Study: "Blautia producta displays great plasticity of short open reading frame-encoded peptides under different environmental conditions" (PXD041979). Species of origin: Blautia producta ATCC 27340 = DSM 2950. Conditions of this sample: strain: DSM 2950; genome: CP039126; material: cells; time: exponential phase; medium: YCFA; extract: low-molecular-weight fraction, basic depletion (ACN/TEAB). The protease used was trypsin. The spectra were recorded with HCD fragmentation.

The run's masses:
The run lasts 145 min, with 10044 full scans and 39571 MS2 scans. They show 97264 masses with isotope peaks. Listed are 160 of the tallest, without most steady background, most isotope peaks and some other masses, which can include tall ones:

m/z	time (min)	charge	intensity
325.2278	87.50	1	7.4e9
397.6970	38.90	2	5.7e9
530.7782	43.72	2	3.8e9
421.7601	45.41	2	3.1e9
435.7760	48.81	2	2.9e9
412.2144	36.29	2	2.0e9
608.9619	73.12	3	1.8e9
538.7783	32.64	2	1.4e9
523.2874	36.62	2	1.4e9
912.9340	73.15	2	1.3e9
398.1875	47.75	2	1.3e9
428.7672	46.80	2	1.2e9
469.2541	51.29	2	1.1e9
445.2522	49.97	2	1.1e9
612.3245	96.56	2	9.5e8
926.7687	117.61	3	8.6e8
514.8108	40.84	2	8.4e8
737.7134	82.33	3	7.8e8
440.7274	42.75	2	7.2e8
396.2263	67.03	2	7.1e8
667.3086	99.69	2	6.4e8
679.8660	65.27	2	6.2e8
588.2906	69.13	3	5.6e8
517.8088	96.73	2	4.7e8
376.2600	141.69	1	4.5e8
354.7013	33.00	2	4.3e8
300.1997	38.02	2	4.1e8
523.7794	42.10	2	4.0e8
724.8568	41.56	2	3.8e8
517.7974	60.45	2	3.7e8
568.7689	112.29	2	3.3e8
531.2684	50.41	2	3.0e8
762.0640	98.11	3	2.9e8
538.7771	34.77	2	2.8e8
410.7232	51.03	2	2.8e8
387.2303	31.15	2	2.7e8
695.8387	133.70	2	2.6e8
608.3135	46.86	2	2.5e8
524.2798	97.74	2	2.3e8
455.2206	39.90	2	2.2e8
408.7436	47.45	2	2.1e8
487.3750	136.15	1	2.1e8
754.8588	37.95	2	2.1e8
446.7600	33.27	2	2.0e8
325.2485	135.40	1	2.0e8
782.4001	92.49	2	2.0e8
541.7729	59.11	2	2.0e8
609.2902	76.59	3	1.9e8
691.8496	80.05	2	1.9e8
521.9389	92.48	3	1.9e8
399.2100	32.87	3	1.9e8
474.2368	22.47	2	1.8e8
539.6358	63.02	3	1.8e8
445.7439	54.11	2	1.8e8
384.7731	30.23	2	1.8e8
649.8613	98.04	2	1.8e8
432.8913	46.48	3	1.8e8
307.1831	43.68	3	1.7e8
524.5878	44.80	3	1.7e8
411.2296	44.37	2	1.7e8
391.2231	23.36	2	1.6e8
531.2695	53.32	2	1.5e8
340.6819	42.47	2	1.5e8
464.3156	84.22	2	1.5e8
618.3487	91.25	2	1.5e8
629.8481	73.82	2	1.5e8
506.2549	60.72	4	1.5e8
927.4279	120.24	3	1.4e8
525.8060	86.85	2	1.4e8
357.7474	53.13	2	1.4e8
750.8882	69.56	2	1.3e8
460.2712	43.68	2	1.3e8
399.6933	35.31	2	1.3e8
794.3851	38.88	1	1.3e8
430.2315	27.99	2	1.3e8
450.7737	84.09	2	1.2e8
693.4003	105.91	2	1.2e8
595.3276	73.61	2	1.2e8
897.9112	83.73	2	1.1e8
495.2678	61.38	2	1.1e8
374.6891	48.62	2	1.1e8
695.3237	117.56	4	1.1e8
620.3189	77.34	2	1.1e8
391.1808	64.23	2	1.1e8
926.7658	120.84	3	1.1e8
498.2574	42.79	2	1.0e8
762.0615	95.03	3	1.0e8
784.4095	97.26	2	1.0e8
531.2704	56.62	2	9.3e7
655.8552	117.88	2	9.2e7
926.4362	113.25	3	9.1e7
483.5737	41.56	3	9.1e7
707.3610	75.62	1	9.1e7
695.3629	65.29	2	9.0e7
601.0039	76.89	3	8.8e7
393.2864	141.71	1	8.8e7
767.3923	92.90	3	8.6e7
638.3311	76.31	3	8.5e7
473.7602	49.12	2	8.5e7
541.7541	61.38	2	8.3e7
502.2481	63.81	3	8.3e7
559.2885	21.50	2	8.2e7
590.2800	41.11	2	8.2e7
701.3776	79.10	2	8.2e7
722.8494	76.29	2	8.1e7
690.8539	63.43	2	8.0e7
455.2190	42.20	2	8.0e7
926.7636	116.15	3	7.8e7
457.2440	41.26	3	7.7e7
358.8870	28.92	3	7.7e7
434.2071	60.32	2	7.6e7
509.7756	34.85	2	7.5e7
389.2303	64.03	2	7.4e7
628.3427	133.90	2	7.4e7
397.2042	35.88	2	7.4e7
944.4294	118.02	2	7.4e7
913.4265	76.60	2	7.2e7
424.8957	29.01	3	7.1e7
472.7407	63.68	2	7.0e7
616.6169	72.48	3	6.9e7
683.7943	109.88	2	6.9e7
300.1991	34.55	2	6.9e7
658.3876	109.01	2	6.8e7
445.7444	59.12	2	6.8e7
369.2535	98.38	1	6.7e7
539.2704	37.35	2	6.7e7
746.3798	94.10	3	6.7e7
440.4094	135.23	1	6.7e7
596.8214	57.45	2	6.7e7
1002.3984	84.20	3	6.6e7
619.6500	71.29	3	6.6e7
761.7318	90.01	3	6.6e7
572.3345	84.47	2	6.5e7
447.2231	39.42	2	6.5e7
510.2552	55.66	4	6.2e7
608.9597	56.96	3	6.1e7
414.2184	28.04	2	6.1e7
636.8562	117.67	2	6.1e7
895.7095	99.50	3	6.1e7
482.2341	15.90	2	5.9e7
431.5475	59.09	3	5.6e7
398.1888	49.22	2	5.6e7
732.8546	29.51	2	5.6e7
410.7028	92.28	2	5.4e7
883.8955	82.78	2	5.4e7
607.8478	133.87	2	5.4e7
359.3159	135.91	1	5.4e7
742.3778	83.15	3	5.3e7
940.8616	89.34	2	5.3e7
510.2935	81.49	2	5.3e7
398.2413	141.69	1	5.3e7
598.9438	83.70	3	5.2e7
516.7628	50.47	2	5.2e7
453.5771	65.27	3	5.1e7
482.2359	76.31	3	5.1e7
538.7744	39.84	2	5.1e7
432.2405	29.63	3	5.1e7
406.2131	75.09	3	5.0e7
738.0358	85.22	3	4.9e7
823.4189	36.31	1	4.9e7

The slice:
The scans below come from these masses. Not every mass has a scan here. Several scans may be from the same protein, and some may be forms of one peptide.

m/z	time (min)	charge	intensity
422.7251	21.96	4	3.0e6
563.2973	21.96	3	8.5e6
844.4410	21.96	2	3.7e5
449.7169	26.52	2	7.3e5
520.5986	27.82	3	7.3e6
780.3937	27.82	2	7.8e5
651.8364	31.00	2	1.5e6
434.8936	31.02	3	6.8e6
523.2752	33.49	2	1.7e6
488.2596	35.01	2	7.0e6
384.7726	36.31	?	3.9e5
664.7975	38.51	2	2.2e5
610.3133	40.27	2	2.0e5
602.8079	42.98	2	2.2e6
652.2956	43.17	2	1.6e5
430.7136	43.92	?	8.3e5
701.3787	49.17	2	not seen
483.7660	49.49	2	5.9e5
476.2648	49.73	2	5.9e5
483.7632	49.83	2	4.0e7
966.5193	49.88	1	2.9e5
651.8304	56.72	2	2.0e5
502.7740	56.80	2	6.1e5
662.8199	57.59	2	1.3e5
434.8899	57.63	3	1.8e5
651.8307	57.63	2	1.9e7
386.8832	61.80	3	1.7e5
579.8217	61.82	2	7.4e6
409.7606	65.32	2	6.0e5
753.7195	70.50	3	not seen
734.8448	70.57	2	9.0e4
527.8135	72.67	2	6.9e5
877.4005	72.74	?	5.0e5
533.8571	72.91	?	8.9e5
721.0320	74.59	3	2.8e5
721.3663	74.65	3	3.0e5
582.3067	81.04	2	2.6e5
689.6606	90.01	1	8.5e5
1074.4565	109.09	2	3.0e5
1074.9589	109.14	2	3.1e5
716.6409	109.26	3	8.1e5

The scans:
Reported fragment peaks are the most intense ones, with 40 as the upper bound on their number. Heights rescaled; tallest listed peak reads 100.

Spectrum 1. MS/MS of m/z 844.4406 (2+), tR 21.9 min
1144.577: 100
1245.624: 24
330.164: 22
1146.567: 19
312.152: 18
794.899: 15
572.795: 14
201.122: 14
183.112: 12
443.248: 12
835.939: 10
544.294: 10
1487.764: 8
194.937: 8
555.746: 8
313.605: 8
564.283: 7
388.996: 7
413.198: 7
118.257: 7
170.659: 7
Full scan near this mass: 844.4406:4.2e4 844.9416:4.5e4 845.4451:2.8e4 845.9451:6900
Suggested sequence: VTELTPEEKEEQKK 90%
From: UPF0291 protein GXM18_03745 (GXM18_03745, A0ABX6J5X5)
Explained peaks:
1144.58: y9
1245.62: y10
330.16: b3
312.15: b3-H2O
794.90: y13 2+
572.80: y9 2+
201.12: b2
183.11: b2-H2O
443.25: b4
544.29: b5
564.28: y9-NH3 2+

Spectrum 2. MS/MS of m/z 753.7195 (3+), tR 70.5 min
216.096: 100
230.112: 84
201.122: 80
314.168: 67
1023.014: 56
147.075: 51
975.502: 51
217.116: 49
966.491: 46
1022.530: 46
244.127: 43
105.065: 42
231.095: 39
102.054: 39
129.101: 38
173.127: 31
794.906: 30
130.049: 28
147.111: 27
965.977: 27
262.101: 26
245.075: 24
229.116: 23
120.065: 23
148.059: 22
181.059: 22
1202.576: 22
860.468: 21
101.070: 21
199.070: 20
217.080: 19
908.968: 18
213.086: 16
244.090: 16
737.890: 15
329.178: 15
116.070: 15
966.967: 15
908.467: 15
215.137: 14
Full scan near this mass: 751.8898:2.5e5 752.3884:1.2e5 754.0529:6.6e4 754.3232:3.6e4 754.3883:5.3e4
Suggested sequence: SQLDNIDIQEKDGTVTNLGAK 90%
From: UPF0291 protein GXM18_03745 (GXM18_03745, A0ABX6J5X5)
Explained peaks:
216.10: b2
201.12: y2-NH3
975.50: y10
1022.53: y19 2+
102.05: E immonium
129.10: y1-H2O
794.91: y15 2+
147.11: y1
965.98: y18 2+
860.47: y9
101.07: Q immonium
199.07: b2-NH3
908.97: y17 2+ isotope
329.18: b3
908.47: y17 2+

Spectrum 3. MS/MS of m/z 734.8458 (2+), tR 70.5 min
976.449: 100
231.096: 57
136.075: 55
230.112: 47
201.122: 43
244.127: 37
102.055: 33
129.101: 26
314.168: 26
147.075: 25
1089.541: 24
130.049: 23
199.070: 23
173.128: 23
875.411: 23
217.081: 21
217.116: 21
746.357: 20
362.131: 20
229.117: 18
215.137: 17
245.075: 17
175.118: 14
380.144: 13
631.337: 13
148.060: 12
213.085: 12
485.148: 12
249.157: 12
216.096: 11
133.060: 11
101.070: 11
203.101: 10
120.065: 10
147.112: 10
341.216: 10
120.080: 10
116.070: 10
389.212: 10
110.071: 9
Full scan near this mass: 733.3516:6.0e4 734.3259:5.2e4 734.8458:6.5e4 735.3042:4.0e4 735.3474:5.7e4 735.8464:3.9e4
Suggested sequence: ESYITEDEIVDR 99%
From: HAD family hydrolase (GXM18_22030, A0ABX6JCP8)
Explained peaks:
976.45: y8
231.10: TE internal
136.08: Y immonium
102.06: a1
1089.54: y9
199.07: b2-H2O
875.41: y7
217.08: b2
746.36: y6
362.13: b3-H2O
215.14: IT internal
245.08: ED internal
175.12: y1
380.14: b3
631.34: y5
213.09: TE-H2O internal
203.10: TE-CO internal
389.21: y3

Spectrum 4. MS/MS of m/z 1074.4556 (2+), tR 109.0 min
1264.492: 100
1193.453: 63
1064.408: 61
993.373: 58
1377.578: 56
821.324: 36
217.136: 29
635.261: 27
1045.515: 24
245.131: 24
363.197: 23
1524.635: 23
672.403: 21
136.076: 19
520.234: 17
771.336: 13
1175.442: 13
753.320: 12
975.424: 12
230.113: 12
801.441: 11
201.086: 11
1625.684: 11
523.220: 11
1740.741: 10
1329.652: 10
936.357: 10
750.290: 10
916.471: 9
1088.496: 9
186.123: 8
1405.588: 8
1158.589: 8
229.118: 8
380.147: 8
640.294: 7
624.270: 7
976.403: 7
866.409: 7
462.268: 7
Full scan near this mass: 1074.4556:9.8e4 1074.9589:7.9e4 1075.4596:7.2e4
Suggested sequence: MLYDTFLAEAGDADDRESE 99%
From: ATP synthase subunit b (atpF, A0ABX6J8F0)
Explained peaks:
1264.49: y12
1193.45: y11
1064.41: y10
993.37: y9
1377.58: y13
821.32: y7
217.14: a2
635.26: y5
245.13: b2
1524.64: y14
136.08: Y immonium
520.23: y4
771.34: b6
1175.44: y11-H2O
753.32: b6-H2O
201.09: AE internal
1625.68: y15
523.22: b4
936.36: y8
750.29: y6
380.15: YDT internal
624.27: b5
866.41: b7-H2O

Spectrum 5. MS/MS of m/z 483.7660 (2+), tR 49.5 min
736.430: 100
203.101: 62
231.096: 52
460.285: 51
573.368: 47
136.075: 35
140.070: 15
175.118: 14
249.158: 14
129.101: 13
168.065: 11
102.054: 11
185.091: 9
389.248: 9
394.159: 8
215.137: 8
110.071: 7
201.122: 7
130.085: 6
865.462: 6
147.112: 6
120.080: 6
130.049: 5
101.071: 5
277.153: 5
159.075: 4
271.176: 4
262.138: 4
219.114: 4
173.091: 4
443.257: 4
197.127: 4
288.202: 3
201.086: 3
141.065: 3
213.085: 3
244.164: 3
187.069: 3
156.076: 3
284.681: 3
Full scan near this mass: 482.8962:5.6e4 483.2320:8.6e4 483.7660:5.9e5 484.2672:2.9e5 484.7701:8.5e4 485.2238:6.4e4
Suggested sequence: TEYIATIR 99%
From: UPF0291 protein GXM18_03745 (GXM18_03745, A0ABX6J5X5)
Explained peaks:
736.43: y6
203.10: a2
231.10: b2
460.29: y4
573.37: y5
136.08: Y immonium
175.12: y1
249.16: YI-CO internal
102.05: E immonium
389.25: y3
394.16: b3
215.14: TI internal
277.15: YI internal
271.18: y2-NH3
173.09: AT internal
443.26: y4-NH3
197.13: TI-H2O internal
288.20: y2
213.09: b2-H2O

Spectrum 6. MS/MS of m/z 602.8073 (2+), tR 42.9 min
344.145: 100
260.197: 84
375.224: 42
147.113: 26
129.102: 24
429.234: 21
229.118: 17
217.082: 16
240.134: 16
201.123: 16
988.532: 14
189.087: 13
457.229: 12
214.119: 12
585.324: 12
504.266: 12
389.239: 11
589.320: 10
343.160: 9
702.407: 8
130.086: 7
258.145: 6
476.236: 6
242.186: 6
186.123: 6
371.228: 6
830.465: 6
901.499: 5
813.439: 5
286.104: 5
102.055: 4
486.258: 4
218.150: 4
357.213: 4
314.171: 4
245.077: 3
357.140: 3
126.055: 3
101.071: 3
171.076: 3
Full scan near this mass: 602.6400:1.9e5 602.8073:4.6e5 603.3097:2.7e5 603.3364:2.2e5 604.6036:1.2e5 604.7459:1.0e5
Suggested sequence: SESAQIIEEAK 99%
From: ATP synthase subunit b (atpF, A0ABX6J8F0)
Explained peaks:
147.11: y1
129.10: y1-H2O
217.08: b2
201.12: y2-NH3
988.53: y9
189.09: a2
589.32: y5
702.41: y6
130.09: y1-NH3
476.24: y4
830.47: y7
901.50: y8
813.44: y7-NH3
286.10: b3-H2O
102.06: E immonium
486.26: y9-NH3 2+
218.15: y2
357.14: b4-H2O
101.07: Q immonium

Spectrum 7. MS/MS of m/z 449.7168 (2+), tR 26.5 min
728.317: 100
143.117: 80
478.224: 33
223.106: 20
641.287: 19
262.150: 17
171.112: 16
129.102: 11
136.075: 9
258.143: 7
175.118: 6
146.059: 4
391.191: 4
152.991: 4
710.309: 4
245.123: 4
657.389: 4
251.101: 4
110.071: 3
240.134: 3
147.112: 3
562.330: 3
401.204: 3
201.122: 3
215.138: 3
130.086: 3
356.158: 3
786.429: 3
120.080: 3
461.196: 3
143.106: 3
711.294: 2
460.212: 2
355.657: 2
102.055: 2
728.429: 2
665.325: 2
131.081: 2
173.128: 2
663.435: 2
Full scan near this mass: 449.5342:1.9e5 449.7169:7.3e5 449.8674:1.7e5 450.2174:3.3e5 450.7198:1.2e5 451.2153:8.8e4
Suggested sequence: GISYSESR 99%
From: NlpC/P60 domain-containing protein (GXM18_19230, A0ABX6JF93)
Explained peaks:
728.32: y6
143.12: a2
478.22: y4
223.11: SY-CO internal
641.29: y5
262.15: y2
171.11: b2
136.08: Y immonium
258.14: b3
175.12: y1
391.19: y3
710.31: y6-H2O
245.12: y2-NH3
251.10: SY internal
240.13: b3-H2O
201.12: IS internal
461.20: y4-NH3
711.29: y6-NH3
460.21: y4-H2O
355.66: y6-H2O 2+
102.06: E immonium
173.13: IS-CO internal

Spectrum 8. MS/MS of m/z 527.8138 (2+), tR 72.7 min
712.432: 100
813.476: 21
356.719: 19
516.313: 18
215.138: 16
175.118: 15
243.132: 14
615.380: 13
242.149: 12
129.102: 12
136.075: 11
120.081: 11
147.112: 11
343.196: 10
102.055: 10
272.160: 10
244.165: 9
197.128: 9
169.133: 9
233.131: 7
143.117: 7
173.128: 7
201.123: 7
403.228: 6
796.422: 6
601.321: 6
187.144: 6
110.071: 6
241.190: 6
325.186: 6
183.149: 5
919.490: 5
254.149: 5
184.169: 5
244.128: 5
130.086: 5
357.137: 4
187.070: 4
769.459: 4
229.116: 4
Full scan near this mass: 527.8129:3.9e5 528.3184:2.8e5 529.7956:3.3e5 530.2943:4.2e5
Suggested sequence: AGITPVLLDR 90%
From: HAD family hydrolase (GXM18_22030, A0ABX6JCP8)
Explained peaks:
712.43: y6
813.48: y7
356.72: y6 2+
516.31: y4
215.14: IT internal
175.12: y1
615.38: y5
242.15: b3
343.20: b4
272.16: GIT internal
197.13: PV internal
169.13: PV-CO internal
201.12: LD-CO internal
403.23: y3
187.14: IT-CO internal
325.19: b4-H2O
254.15: GIT-H2O internal
229.12: LD internal

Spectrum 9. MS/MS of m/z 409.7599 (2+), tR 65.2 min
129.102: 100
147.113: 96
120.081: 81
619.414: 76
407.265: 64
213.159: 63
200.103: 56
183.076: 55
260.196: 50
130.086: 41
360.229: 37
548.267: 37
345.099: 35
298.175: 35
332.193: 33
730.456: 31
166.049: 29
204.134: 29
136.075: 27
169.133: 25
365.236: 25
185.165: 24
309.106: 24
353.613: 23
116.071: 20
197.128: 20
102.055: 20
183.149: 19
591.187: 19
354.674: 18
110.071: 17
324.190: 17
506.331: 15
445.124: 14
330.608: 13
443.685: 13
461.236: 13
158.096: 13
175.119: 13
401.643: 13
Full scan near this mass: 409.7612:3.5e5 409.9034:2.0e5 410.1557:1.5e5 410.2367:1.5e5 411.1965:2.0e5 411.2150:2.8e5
Suggested sequence: AQLVFLK 99%
From: Inosose dehydratase (iolE, A0ABX6JGB2)
Explained peaks:
129.10: y1-H2O
147.11: y1
120.08: F immonium
619.41: y5
407.27: y3
213.16: LV internal
200.10: b2
183.08: b2-NH3
260.20: y2
130.09: y1-NH3
360.23: LVF internal
730.46: y6-NH3
185.17: LV-CO internal
506.33: y4

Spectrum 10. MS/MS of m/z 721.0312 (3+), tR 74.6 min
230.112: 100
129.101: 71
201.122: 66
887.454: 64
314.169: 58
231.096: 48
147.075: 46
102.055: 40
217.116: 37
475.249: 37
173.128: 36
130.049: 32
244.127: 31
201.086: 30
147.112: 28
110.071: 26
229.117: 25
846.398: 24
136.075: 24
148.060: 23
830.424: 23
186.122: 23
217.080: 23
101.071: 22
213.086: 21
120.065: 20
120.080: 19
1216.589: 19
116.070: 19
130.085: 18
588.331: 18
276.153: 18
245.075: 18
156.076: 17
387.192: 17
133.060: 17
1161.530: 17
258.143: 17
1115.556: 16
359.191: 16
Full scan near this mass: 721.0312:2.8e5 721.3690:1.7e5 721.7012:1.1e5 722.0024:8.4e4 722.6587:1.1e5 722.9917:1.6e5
Suggested sequence: MKETVQEVTDLGNQLAQEK 99%
From: NlpC/P60 domain-containing protein (GXM18_19230, A0ABX6JF93)
Explained peaks:
129.10: y1-H2O
887.45: y8
102.06: E immonium
475.25: y4
147.11: y1
846.40: b7
830.42: y7
101.07: Q immonium
1216.59: y11
130.09: y1-NH3
588.33: y5
276.15: y2
387.19: y3-NH3
1161.53: b10
258.14: y2-H2O
1115.56: y10
359.19: KET internal

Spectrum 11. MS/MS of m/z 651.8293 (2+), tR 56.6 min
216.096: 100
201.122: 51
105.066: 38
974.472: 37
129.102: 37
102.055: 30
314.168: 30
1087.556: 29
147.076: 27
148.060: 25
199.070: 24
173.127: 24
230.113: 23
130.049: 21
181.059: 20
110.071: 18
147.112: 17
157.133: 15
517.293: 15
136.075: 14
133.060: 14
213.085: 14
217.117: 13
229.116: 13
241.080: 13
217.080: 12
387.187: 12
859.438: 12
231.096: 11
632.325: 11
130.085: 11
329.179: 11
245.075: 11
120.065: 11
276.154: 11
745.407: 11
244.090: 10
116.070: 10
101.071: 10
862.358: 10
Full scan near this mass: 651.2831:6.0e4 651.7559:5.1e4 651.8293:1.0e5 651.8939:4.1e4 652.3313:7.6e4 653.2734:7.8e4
Compared with scan 2, the neutral mass is about 956.49 Da lighter. The peaks in common include scan 2's b2, b3 and y1.
Suggested sequence: SQLDNIDIQEK 99%
From: UPF0291 protein GXM18_03745 (GXM18_03745, A0ABX6J5X5)
Explained peaks:
216.10: b2
974.47: y8
129.10: y1-H2O
102.06: E immonium
1087.56: y9
199.07: b2-NH3
147.11: y1
517.29: y4
387.19: y3-NH3
859.44: y7
632.33: y5
130.09: y1-NH3
329.18: b3
276.15: y2
745.41: y6
101.07: Q immonium

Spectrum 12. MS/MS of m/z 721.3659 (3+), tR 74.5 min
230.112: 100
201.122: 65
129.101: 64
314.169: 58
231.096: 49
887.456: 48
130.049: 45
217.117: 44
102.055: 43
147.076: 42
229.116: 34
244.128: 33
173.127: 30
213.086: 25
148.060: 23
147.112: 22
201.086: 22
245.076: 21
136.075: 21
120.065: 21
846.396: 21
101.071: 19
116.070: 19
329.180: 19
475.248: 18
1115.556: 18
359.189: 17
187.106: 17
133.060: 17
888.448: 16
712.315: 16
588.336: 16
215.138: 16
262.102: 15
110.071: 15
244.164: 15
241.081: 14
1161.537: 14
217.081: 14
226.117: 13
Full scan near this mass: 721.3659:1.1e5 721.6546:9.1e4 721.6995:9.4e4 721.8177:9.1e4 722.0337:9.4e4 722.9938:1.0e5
Suggested sequence: MKETVQEVTDLGNQLAQEK with an M+1 precursor 90%
From: NlpC/P60 domain-containing protein (GXM18_19230, A0ABX6JF93)
Explained peaks:
129.10: y1-H2O
887.46: y8
102.06: E immonium
147.11: y1
846.40: b7
101.07: Q immonium
475.25: y4
1115.56: y10
359.19: b6 2+
588.34: y5
1161.54: b10

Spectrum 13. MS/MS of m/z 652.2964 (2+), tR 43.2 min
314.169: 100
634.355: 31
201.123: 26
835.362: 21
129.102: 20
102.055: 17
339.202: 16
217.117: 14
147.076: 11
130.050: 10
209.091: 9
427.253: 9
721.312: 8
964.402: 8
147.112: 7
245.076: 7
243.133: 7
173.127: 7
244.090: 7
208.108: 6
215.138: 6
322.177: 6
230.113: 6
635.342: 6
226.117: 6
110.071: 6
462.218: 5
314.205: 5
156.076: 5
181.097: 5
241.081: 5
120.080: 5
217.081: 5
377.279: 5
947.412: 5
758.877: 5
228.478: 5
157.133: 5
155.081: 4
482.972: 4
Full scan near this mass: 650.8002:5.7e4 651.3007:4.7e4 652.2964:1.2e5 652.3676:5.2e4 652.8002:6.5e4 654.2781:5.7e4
Suggested sequence: EPLENMQEADK 95%
From: N-acetylneuraminate lyase (GXM18_15270, A0ABX6J9E9)
Explained peaks:
835.36: y7
129.10: y1-H2O
102.06: a1
209.09: b2-H2O
721.31: y6
964.40: y8
147.11: y1
322.18: b3-H2O
462.22: y4

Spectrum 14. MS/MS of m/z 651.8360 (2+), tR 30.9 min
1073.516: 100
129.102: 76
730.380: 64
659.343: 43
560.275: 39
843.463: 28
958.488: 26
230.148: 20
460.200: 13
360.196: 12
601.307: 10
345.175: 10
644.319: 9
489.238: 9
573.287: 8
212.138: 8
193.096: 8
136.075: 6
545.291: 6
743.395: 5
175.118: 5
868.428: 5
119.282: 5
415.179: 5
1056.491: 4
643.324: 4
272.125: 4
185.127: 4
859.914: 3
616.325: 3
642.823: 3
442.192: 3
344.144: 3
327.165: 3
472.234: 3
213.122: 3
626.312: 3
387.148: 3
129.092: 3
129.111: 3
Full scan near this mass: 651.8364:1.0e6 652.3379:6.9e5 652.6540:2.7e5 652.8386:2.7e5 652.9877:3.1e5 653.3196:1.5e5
Suggested sequence: TKDDLAVAEANR 99%
From: NlpC/P60 domain-containing protein (GXM18_19230, A0ABX6JF93)
Explained peaks:
1073.52: y10
730.38: y7
659.34: y6
560.28: y5
843.46: y8
958.49: y9
230.15: b2
460.20: b4
360.20: y3
601.31: y11 2+
345.18: b3
644.32: b6
489.24: y4
573.29: b5
212.14: b2-H2O
545.29: a5
743.40: b7
175.12: y1
415.18: DDLA internal
1056.49: y10-NH3
643.32: parent-NH3 2+
185.13: LA internal
616.33: a6
642.82: parent-H2O 2+
442.19: b4-H2O
344.14: DDL internal
327.17: b3-H2O
472.23: b9 2+
213.12: b2-NH3
626.31: b6-H2O
129.11: R immonium

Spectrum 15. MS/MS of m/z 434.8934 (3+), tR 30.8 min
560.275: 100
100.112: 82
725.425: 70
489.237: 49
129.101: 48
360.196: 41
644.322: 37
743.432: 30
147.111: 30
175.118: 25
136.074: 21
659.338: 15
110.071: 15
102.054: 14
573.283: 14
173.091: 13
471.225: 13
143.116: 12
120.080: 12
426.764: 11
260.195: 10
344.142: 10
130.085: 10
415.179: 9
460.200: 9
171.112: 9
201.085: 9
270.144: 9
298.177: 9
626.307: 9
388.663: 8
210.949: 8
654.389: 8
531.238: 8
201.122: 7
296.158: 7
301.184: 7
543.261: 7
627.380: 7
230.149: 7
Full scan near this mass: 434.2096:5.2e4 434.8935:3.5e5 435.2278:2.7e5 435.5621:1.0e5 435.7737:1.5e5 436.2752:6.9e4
The same neutral mass as scan 14, at another charge and at about the same time. Shared peaks include that scan's b4, b5, b6, y1, y3, y4, y5 and y6.
Suggested sequence: TKDDLAVAEANR 99%
From: NlpC/P60 domain-containing protein (GXM18_19230, A0ABX6JF93)
Explained peaks:
560.28: y5
489.24: y4
360.20: y3
644.32: b6
175.12: y1
659.34: y6
102.05: E immonium
573.28: b5
173.09: b3 2+
471.23: y4-H2O
143.12: AV-CO internal
344.14: DDL internal
415.18: DDLA internal
460.20: b4
171.11: AV internal
201.09: AE internal
626.31: b6-H2O
230.15: b2

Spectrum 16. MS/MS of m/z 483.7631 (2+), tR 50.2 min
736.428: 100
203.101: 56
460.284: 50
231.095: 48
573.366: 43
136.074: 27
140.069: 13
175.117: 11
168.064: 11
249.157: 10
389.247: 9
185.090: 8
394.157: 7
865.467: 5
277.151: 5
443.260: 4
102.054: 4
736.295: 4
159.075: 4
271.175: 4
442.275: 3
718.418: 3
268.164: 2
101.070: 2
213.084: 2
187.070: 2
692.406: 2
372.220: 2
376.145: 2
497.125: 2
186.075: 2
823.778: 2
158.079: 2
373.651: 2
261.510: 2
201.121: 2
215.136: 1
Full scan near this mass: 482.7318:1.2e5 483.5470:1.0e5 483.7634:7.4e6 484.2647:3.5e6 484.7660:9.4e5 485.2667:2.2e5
The same precursor as scan 5. Recurring here: scan 5's b2, b3, y1, y3, y4, y5 and y6.
Suggested sequence: TEYIATIR 90%
From: UPF0291 protein GXM18_03745 (GXM18_03745, A0ABX6J5X5)
Explained peaks:
736.43: y6
203.10: a2
460.28: y4
231.10: b2
573.37: y5
136.07: Y immonium
175.12: y1
249.16: YI-CO internal
389.25: y3
394.16: b3
865.47: y7
277.15: YI internal
443.26: y4-NH3
102.05: E immonium
271.18: y2-NH3
442.28: y4-H2O
718.42: y6-H2O
213.08: b2-H2O
372.22: y3-NH3
376.15: b3-H2O
215.14: TI internal

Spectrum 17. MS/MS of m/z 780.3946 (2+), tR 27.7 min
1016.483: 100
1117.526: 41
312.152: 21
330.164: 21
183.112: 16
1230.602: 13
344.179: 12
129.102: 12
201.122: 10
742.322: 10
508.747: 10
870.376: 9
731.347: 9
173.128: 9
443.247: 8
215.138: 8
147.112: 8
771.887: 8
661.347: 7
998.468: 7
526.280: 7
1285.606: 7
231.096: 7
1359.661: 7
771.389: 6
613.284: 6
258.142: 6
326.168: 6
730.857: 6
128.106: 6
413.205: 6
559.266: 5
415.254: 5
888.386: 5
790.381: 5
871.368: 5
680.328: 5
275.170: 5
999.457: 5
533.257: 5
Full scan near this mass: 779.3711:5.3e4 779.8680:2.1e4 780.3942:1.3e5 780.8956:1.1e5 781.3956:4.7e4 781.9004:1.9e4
Relative to scan 1, this peptide measures about 128.09 Da lighter. The peaks in common include scan 1's b2, b3 and b4. Shifted by that mass, divided by the ion's charge: scan 1's y9 to 1016.48 (y8 here), y9 2+ to 508.75 (y8 2+ here), y10 to 1117.53 (y9 here), y13 2+ to 730.86 (y12 2+ here).
Suggested sequence: VTELTPEEKEEQK 99%
From: UPF0291 protein GXM18_03745 (GXM18_03745, A0ABX6J5X5)
Explained peaks:
1016.48: y8
1117.53: y9
312.15: b3-H2O
330.16: b3
183.11: b2-H2O
1230.60: y10
344.18: TEL internal
129.10: y1-H2O
201.12: b2
742.32: PEEKEE internal
508.75: y8 2+
173.13: a2
443.25: b4
215.14: LT internal
147.11: y1
771.89: parent-NH3 2+
661.35: y5
998.47: y8-H2O
526.28: b5-H2O
1285.61: b11
231.10: TE internal
1359.66: y11
771.39: parent-H2O 2+
258.14: y2-NH3
326.17: TEL-H2O internal
730.86: y12 2+
559.27: y9 2+
415.25: a4
790.38: y6
680.33: y11 2+
275.17: y2
999.46: y8-NH3
533.26: y4

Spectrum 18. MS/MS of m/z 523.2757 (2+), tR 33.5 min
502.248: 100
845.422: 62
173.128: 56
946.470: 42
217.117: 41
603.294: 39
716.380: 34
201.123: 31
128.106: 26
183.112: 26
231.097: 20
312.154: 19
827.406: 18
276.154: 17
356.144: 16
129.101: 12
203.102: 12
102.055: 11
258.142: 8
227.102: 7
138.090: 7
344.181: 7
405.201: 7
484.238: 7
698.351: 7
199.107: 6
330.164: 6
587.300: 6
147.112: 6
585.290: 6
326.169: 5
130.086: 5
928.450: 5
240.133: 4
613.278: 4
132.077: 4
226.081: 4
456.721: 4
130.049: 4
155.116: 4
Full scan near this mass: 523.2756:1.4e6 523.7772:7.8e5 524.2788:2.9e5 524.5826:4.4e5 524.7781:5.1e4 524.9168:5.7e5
Against scan 17, this peptide measures about 514.24 Da lighter. Recurring here: scan 17's b2, b3 and y1. Moved by the same mass: that scan's y8 to 502.25 (y4 here), y9 to 603.29 (y5 here), y10 to 716.38 (y6 here), y11 to 845.42 (y7 here).
Suggested sequence: VTELTPEEK 99%
From: UPF0291 protein GXM18_03745 (GXM18_03745, A0ABX6J5X5)
Explained peaks:
502.25: y4
845.42: y7
173.13: a2
946.47: y8
603.29: y5
716.38: y6
201.12: b2
183.11: b2-H2O
231.10: TE internal
312.15: b3-H2O
827.41: y7-H2O
276.15: y2
356.14: PEE internal
129.10: y1-H2O
203.10: TE-CO internal
102.06: E immonium
258.14: y2-H2O
227.10: PE internal
344.18: TEL internal
484.24: y4-H2O
199.11: TP internal
330.16: b3
147.11: y1
585.29: y5-H2O
326.17: TEL-H2O internal
130.09: y1-NH3
928.45: y8-H2O

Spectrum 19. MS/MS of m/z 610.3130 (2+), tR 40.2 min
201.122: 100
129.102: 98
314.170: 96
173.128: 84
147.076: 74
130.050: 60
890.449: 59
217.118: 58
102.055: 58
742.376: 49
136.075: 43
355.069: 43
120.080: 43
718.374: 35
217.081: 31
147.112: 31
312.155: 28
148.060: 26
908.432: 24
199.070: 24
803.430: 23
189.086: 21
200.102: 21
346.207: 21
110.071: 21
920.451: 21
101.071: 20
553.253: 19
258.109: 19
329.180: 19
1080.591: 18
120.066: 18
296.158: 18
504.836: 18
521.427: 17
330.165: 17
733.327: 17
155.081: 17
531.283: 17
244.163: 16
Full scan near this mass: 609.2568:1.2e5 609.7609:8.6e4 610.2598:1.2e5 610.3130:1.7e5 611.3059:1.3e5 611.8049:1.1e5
Suggested sequence: ESLSEQSLQAK 90%
From: Tetratricopeptide repeat protein (GXM18_22470, A0ABX6JJ72)
Explained peaks:
201.12: y2-NH3
129.10: y1-H2O
890.45: y8
102.06: a1
217.08: b2
147.11: y1
312.16: b3-H2O
199.07: b2-H2O
803.43: y7
189.09: a2
346.21: y3
101.07: Q immonium
329.18: y3-NH3
330.17: b3

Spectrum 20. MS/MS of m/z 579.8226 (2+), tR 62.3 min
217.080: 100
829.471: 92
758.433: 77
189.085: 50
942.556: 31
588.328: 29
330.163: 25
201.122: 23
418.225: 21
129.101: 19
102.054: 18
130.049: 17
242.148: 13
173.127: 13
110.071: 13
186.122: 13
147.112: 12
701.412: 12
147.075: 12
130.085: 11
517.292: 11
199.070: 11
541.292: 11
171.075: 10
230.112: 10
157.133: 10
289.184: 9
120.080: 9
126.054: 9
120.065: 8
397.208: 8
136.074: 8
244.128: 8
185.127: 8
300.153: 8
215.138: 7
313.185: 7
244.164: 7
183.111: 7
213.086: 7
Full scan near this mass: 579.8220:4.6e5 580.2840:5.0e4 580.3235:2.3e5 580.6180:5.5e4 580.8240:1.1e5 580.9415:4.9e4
Suggested sequence: SEIAGLAVEAAK 99%
From: ATP synthase subunit b (atpF, A0ABX6J8F0)
Explained peaks:
217.08: b2
829.47: y9
758.43: y8
189.09: a2
942.56: y10
588.33: y6
330.16: b3
201.12: y2-NH3
418.23: y4
129.10: y1-H2O
102.05: E immonium
242.15: IAG internal
147.11: y1
701.41: y7
130.09: y1-NH3
517.29: y5
199.07: b2-H2O
157.13: IA-CO internal
289.18: y3
185.13: IA internal
300.15: AVE internal
313.19: AGLA internal

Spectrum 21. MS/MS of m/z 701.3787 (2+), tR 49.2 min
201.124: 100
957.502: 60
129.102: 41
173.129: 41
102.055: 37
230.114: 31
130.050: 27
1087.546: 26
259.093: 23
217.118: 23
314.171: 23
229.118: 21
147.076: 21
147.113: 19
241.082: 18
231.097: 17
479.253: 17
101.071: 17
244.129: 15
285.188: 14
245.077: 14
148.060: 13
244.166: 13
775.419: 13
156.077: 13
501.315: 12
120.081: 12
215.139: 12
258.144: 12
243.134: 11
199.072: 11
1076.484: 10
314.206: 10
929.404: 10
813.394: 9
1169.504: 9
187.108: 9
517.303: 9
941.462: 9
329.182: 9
Suggested sequence: SLIEQQNAELQK with an M+1 precursor 65%
From: NlpC/P60 domain-containing protein (GXM18_19230, A0ABX6JF93), if the peptide is right
Explained peaks:
201.12: b2
129.10: y1-H2O
173.13: a2
102.06: E immonium
1087.55: y9
314.17: AEL internal
147.11: y1
101.07: Q immonium
258.14: y2-NH3
314.21: b3
813.39: b7
517.30: y4
941.46: y8-NH3

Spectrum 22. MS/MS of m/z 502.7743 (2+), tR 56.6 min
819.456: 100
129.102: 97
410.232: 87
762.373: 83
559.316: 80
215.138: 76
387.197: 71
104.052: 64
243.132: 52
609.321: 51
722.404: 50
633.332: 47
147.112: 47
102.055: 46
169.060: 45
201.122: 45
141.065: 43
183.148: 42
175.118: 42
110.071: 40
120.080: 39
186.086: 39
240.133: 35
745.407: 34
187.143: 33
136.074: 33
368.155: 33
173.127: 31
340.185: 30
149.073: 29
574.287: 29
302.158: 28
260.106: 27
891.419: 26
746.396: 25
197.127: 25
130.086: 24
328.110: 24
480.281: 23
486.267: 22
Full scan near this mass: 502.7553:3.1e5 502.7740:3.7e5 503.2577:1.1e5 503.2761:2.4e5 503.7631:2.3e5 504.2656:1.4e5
Suggested sequence: ANPLEYAVK 99%
From: Inosose dehydratase (iolE, A0ABX6JGB2)
Explained peaks:
819.46: y7
129.10: y1-H2O
410.23: y7 2+
609.32: y5
722.40: y6
147.11: y1
102.06: E immonium
169.06: b2-NH3
186.09: b2
136.07: Y immonium
340.19: PLE internal
574.29: PLEYA internal
130.09: y1-NH3
480.28: y4

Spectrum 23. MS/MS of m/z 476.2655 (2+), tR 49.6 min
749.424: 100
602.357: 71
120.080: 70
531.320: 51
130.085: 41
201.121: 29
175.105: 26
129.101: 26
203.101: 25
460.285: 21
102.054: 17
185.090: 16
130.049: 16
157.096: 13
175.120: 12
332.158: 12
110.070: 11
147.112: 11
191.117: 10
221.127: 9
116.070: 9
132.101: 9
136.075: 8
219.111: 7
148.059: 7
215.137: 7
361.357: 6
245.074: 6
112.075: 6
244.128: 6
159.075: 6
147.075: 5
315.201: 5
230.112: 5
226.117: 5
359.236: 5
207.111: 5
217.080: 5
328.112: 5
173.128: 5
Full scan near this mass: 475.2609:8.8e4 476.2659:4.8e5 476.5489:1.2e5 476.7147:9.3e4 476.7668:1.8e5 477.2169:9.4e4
Suggested sequence: TTFAATLAR 99%
From: AAA family ATPase (GXM18_01125, A0ABX6JJZ0)
Explained peaks:
749.42: y7
602.36: y6
120.08: F immonium
531.32: y5
175.11: a2
203.10: b2
460.29: y4
185.09: b2-H2O
175.12: y1
332.16: b3-H2O
191.12: FA-CO internal
219.11: FA internal
215.14: TL internal
244.13: AAT internal
226.12: AAT-H2O internal
359.24: y3

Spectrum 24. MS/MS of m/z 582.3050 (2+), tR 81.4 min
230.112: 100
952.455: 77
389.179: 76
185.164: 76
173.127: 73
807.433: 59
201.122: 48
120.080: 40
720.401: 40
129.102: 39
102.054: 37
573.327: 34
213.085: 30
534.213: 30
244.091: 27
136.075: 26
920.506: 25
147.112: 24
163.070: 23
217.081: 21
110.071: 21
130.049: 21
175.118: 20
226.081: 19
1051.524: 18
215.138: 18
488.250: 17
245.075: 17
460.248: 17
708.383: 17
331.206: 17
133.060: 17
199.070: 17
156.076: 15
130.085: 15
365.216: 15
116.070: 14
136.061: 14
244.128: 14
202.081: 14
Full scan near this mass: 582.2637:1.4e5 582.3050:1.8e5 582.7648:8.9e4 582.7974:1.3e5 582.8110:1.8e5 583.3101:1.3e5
Suggested sequence: ENLSFLEGVR 99%
From: Inosose dehydratase (iolE, A0ABX6JGB2)
Explained peaks:
807.43: y7
120.08: F immonium
720.40: y6
102.05: a1
573.33: y5
244.09: b2
920.51: y8
175.12: y1
226.08: b2-H2O
460.25: y4
331.21: y3

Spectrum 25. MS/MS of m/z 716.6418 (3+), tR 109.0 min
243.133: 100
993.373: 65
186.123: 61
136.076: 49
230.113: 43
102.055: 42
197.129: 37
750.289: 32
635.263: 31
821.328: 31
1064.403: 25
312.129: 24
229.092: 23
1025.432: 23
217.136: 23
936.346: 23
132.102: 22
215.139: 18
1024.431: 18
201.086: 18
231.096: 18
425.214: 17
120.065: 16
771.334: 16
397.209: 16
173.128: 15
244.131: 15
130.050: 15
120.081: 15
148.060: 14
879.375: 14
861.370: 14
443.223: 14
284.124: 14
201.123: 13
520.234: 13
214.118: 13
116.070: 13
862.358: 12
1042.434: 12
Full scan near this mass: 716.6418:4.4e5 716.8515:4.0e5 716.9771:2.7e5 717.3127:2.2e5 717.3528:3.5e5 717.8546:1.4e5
Same neutral mass as scan 4, in a different charge state and at about the same time. Recurring here: that scan's b6, y4, y5, y6, y7, y8, y9 and y10.
Suggested sequence: MLYDTFLAEAGDADDRESE 99%
From: ATP synthase subunit b (atpF, A0ABX6J8F0)
Explained peaks:
993.37: y9
136.08: Y immonium
102.06: E immonium
750.29: y6
635.26: y5
821.33: y7
1064.40: y10
217.14: a2
936.35: y8
771.33: b6
130.05: y1-H2O
120.08: F immonium
148.06: y1
520.23: y4
862.36: y16-NH3 2+

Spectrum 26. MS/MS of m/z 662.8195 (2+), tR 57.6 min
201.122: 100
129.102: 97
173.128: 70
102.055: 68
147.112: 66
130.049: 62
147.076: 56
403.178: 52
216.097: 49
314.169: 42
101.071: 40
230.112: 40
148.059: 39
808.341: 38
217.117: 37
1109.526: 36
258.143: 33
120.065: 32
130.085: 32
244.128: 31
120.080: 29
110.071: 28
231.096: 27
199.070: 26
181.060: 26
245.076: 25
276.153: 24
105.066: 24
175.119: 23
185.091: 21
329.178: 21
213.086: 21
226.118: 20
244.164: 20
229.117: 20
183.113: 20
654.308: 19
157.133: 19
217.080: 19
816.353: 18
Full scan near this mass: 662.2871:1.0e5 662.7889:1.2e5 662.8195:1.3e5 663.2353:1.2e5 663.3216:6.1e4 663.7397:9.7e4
Relative to scan 11, this peptide measures about 21.98 Da heavier. The peaks in common include scan 11's b2, b3, y1 and y2. Moved by the same mass: scan 11's y5 to 654.31.
Suggested sequence: SQLDNIDIQEK with a sodium ion in place of a proton (+21.982 Da) (unlocalised) 90%
From: UPF0291 protein GXM18_03745 (GXM18_03745, A0ABX6J5X5)
Explained peaks:
129.10: y1-H2O
102.06: E immonium
147.11: y1
216.10: b2
101.07: Q immonium
808.34: b7
258.14: y2-H2O
130.09: y1-NH3
199.07: b2-NH3
276.15: y2
329.18: b3
654.31: y5

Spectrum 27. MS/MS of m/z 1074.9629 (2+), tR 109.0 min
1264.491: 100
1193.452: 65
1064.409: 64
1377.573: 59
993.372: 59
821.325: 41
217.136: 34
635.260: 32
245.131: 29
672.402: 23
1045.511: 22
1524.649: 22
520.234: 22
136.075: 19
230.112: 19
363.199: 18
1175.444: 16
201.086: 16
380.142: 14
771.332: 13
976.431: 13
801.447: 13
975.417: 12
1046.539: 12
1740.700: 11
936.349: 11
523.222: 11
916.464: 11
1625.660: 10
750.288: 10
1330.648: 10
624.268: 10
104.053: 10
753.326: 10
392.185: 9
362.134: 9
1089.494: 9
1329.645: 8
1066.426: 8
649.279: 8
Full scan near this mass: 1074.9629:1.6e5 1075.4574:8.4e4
Suggested sequence: MLYDTFLAEAGDADDRESE with an M+1 precursor 99%
From: ATP synthase subunit b (atpF, A0ABX6J8F0)
Explained peaks:
1264.49: y12
1193.45: y11
1064.41: y10
1377.57: y13
993.37: y9
821.33: y7
217.14: a2
635.26: y5
245.13: b2
1524.65: y14
520.23: y4
136.08: Y immonium
1175.44: y11-H2O
201.09: AE internal
380.14: YDT internal
771.33: b6
1740.70: y16
936.35: y8
523.22: b4
750.29: y6
624.27: b5
104.05: M immonium
753.33: b6-H2O
362.13: YDT-H2O internal

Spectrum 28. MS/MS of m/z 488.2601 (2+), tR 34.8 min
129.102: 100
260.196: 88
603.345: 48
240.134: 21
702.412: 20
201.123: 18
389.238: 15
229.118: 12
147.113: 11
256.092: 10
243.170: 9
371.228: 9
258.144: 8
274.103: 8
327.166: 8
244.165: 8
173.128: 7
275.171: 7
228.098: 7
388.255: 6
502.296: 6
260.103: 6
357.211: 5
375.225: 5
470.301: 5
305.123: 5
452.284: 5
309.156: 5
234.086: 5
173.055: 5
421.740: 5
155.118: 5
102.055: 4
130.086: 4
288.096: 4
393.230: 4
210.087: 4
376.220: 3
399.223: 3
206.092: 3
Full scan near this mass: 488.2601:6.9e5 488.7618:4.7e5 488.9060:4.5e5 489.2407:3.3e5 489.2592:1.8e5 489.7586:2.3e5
Suggested sequence: DGTVTNLGAK 99%
From: UPF0291 protein GXM18_03745 (GXM18_03745, A0ABX6J5X5)
Explained peaks:
129.10: y1-H2O
603.35: y6
702.41: y7
201.12: y2-NH3
147.11: y1
256.09: b3-H2O
371.23: y4-NH3
258.14: y3-NH3
274.10: b3
275.17: y3
388.26: y4
502.30: y5
173.06: b2
421.74: y9-H2O 2+
130.09: y1-NH3
393.23: y8-H2O 2+

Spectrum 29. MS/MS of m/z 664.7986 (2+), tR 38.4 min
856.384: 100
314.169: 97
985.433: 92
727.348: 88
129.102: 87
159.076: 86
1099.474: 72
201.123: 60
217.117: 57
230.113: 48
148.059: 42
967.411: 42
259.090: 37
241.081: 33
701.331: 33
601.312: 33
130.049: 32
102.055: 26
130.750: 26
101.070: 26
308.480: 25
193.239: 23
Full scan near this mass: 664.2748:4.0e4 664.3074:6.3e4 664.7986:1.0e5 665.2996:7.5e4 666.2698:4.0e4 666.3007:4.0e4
Suggested sequence: TGANEENQFYR 99%
From: AAA family ATPase (GXM18_01125, A0ABX6JJZ0)
Explained peaks:
856.38: y6
985.43: y7
727.35: y5
159.08: b2
1099.47: y8
230.11: b3
259.09: EE internal
241.08: EE-H2O internal
102.06: E immonium
101.07: Q immonium

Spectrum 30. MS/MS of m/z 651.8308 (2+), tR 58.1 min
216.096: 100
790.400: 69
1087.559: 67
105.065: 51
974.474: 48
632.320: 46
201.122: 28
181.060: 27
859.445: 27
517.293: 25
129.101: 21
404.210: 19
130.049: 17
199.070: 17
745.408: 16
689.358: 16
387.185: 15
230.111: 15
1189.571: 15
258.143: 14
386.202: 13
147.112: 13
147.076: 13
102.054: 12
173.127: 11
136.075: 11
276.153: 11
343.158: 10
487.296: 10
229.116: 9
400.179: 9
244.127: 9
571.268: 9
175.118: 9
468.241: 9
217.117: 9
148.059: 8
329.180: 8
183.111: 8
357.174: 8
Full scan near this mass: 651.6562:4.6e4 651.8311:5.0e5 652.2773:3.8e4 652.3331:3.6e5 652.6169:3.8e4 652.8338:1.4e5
The same precursor as scan 11, but 2 min later. Recurring here: scan 11's y1, y2, y4, y5, y6, y7, y8 and y9.
Suggested sequence: SQLDNIDIQEK 99%
From: UPF0291 protein GXM18_03745 (GXM18_03745, A0ABX6J5X5)
Explained peaks:
216.10: b2
1087.56: y9
974.47: y8
632.32: y5
201.12: LD-CO internal
859.45: y7
517.29: y4
129.10: y1-H2O
404.21: y3
199.07: b2-NH3
745.41: y6
387.19: y3-NH3
258.14: y2-H2O
386.20: y3-H2O
147.11: y1
102.05: E immonium
276.15: y2
343.16: LDN internal
229.12: LD internal
329.18: b3
357.17: QLD internal

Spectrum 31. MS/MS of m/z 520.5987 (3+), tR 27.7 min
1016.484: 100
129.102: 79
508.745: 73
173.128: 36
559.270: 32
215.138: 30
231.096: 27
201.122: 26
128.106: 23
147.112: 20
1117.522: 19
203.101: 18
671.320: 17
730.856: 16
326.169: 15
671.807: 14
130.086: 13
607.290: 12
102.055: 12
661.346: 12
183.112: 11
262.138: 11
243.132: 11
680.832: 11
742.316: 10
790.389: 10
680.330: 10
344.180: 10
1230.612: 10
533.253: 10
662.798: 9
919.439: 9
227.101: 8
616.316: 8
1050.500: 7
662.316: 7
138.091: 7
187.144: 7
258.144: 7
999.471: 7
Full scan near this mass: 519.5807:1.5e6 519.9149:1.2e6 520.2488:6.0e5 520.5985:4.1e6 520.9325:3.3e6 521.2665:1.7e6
Same neutral mass as scan 17, at another charge and at about the same time. Shared peaks include scan 17's y6, y8, y8 2+, y9, y9 2+, y10, y11 2+ and y12 2+.
Suggested sequence: VTELTPEEKEEQK 99%
From: UPF0291 protein GXM18_03745 (GXM18_03745, A0ABX6J5X5)
Explained peaks:
1016.48: y8
129.10: y1-H2O
508.75: y8 2+
173.13: a2
559.27: y9 2+
215.14: LT internal
231.10: TE internal
201.12: b2
147.11: y1
1117.52: y9
203.10: TE-CO internal
671.32: y11-H2O 2+
730.86: y12 2+
326.17: TEL-H2O internal
130.09: y1-NH3
102.06: E immonium
661.35: y5
183.11: b2-H2O
243.13: EL internal
680.83: y11 2+ isotope
742.32: PEEKEE internal
790.39: y6
680.33: y11 2+
344.18: TEL internal
1230.61: y10
533.25: y4
919.44: y7
227.10: PE internal
138.09: y2 2+
187.14: LT-CO internal
258.14: y2-NH3

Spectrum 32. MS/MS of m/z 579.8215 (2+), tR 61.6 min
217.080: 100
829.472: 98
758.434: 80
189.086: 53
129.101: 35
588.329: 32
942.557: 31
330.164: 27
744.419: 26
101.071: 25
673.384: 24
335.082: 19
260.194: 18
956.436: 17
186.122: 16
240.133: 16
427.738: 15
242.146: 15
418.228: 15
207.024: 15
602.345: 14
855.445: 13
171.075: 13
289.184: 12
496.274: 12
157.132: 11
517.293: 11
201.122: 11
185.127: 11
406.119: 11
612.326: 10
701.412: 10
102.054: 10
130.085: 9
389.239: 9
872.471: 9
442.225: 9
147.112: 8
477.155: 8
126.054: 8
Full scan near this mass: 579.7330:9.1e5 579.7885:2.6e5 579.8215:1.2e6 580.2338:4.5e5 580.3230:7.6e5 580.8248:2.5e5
Same precursor as scan 20. The peaks in common include scan 20's y3, y4, y5, y6, y7, y8, y9 and y10.
Suggested sequence: SEIAGLAVEAAK 99%
From: ATP synthase subunit b (atpF, A0ABX6J8F0)
Explained peaks:
217.08: b2
829.47: y9
758.43: y8
189.09: a2
129.10: y1-H2O
588.33: y6
942.56: y10
330.16: b3
242.15: IAG internal
418.23: y4
289.18: y3
157.13: IA-CO internal
517.29: y5
201.12: y2-NH3
185.13: IA internal
701.41: y7
102.05: E immonium
130.09: y1-NH3
147.11: y1

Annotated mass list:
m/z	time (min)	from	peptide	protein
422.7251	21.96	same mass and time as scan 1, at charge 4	VTELTPEEKEEQKK	UPF0291 protein GXM18_03745 (A0ABX6J5X5)
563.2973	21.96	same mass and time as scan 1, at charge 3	VTELTPEEKEEQKK	UPF0291 protein GXM18_03745 (A0ABX6J5X5)
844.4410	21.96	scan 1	VTELTPEEKEEQKK	UPF0291 protein GXM18_03745 (A0ABX6J5X5)
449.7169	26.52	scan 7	GISYSESR	NlpC/P60 domain-containing protein (A0ABX6JF93)
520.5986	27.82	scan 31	VTELTPEEKEEQK	UPF0291 protein GXM18_03745 (A0ABX6J5X5)
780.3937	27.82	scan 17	VTELTPEEKEEQK	UPF0291 protein GXM18_03745 (A0ABX6J5X5)
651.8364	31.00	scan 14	TKDDLAVAEANR	NlpC/P60 domain-containing protein (A0ABX6JF93)
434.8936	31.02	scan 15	TKDDLAVAEANR	NlpC/P60 domain-containing protein (A0ABX6JF93)
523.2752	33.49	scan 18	VTELTPEEK	UPF0291 protein GXM18_03745 (A0ABX6J5X5)
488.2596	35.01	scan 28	DGTVTNLGAK	UPF0291 protein GXM18_03745 (A0ABX6J5X5)
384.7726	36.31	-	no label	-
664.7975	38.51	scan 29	TGANEENQFYR	AAA family ATPase (A0ABX6JJZ0)
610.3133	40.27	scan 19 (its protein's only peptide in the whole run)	ESLSEQSLQAK	Tetratricopeptide repeat protein (A0ABX6JJ72) (rests on one peptide)
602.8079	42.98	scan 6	SESAQIIEEAK	atpF
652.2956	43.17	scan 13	EPLENMQEADK	N-acetylneuraminate lyase (A0ABX6J9E9)
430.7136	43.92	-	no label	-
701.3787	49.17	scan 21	SLIEQQNAELQK with an M+1 precursor (uncertain)	NlpC/P60 domain-containing protein (A0ABX6JF93), if the peptide is right
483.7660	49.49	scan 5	TEYIATIR	UPF0291 protein GXM18_03745 (A0ABX6J5X5)
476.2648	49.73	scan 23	TTFAATLAR	AAA family ATPase (A0ABX6JJZ0)
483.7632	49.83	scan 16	TEYIATIR	UPF0291 protein GXM18_03745 (A0ABX6J5X5)
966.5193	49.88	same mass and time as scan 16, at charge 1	TEYIATIR	UPF0291 protein GXM18_03745 (A0ABX6J5X5)
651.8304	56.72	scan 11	SQLDNIDIQEK	UPF0291 protein GXM18_03745 (A0ABX6J5X5)
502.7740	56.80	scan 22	ANPLEYAVK	iolE
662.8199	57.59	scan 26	SQLDNIDIQEK + a sodium ion in place of a proton (+21.982 Da) (site open)	UPF0291 protein GXM18_03745 (A0ABX6J5X5)
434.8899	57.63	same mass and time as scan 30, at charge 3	SQLDNIDIQEK	UPF0291 protein GXM18_03745 (A0ABX6J5X5)
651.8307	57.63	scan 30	SQLDNIDIQEK	UPF0291 protein GXM18_03745 (A0ABX6J5X5)
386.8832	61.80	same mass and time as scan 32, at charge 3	SEIAGLAVEAAK	atpF
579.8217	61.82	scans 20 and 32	SEIAGLAVEAAK	atpF
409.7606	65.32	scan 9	AQLVFLK	iolE
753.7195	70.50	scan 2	SQLDNIDIQEKDGTVTNLGAK	UPF0291 protein GXM18_03745 (A0ABX6J5X5)
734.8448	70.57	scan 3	ESYITEDEIVDR	HAD family hydrolase (A0ABX6JCP8)
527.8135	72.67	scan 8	AGITPVLLDR	HAD family hydrolase (A0ABX6JCP8)
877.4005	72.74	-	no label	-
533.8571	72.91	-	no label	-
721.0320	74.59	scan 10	MKETVQEVTDLGNQLAQEK	NlpC/P60 domain-containing protein (A0ABX6JF93)
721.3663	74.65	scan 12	MKETVQEVTDLGNQLAQEK with an M+1 precursor	NlpC/P60 domain-containing protein (A0ABX6JF93)
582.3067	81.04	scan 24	ENLSFLEGVR	iolE
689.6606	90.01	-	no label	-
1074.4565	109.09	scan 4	MLYDTFLAEAGDADDRESE	atpF
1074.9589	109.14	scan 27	MLYDTFLAEAGDADDRESE with an M+1 precursor	atpF
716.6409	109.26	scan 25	MLYDTFLAEAGDADDRESE	atpF

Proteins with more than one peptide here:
- Scans 1, 2, 5, 11, 16, 17, 18, 26, 28, 30 and 31: 7 peptides of UPF0291 protein GXM18_03745 (GXM18_03745, A0ABX6J5X5). These scans cover residues 18-31, 34-41 and 46-66 of its 73 residues.
- Scans 3 and 8: 2 peptides of HAD family hydrolase (GXM18_22030, A0ABX6JCP8). These scans cover residues 58-69 and 187-196 of its 236 residues.
- Scans 4, 6, 20, 25, 27 and 32: 3 peptides of ATP synthase subunit b (atpF, A0ABX6J8F0). These scans cover residues 71-81, 123-134 and 147-165 of its 165 residues.
- Scans 7, 10, 12, 14 and 15: 3 peptides of NlpC/P60 domain-containing protein (GXM18_19230, A0ABX6JF93). These scans cover residues 93-104, 161-179 and 415-422 of its 475 residues. Scan 21 may belong here too.
- Scans 9, 22 and 24: 3 peptides of Inosose dehydratase (iolE, A0ABX6JGB2). These scans cover residues 92-98, 230-239 and 280-288 of its 299 residues.
- Scans 23 and 29: 2 peptides of AAA family ATPase (GXM18_01125, A0ABX6JJZ0). These scans cover residues 14-22 and 70-80 of its 255 residues.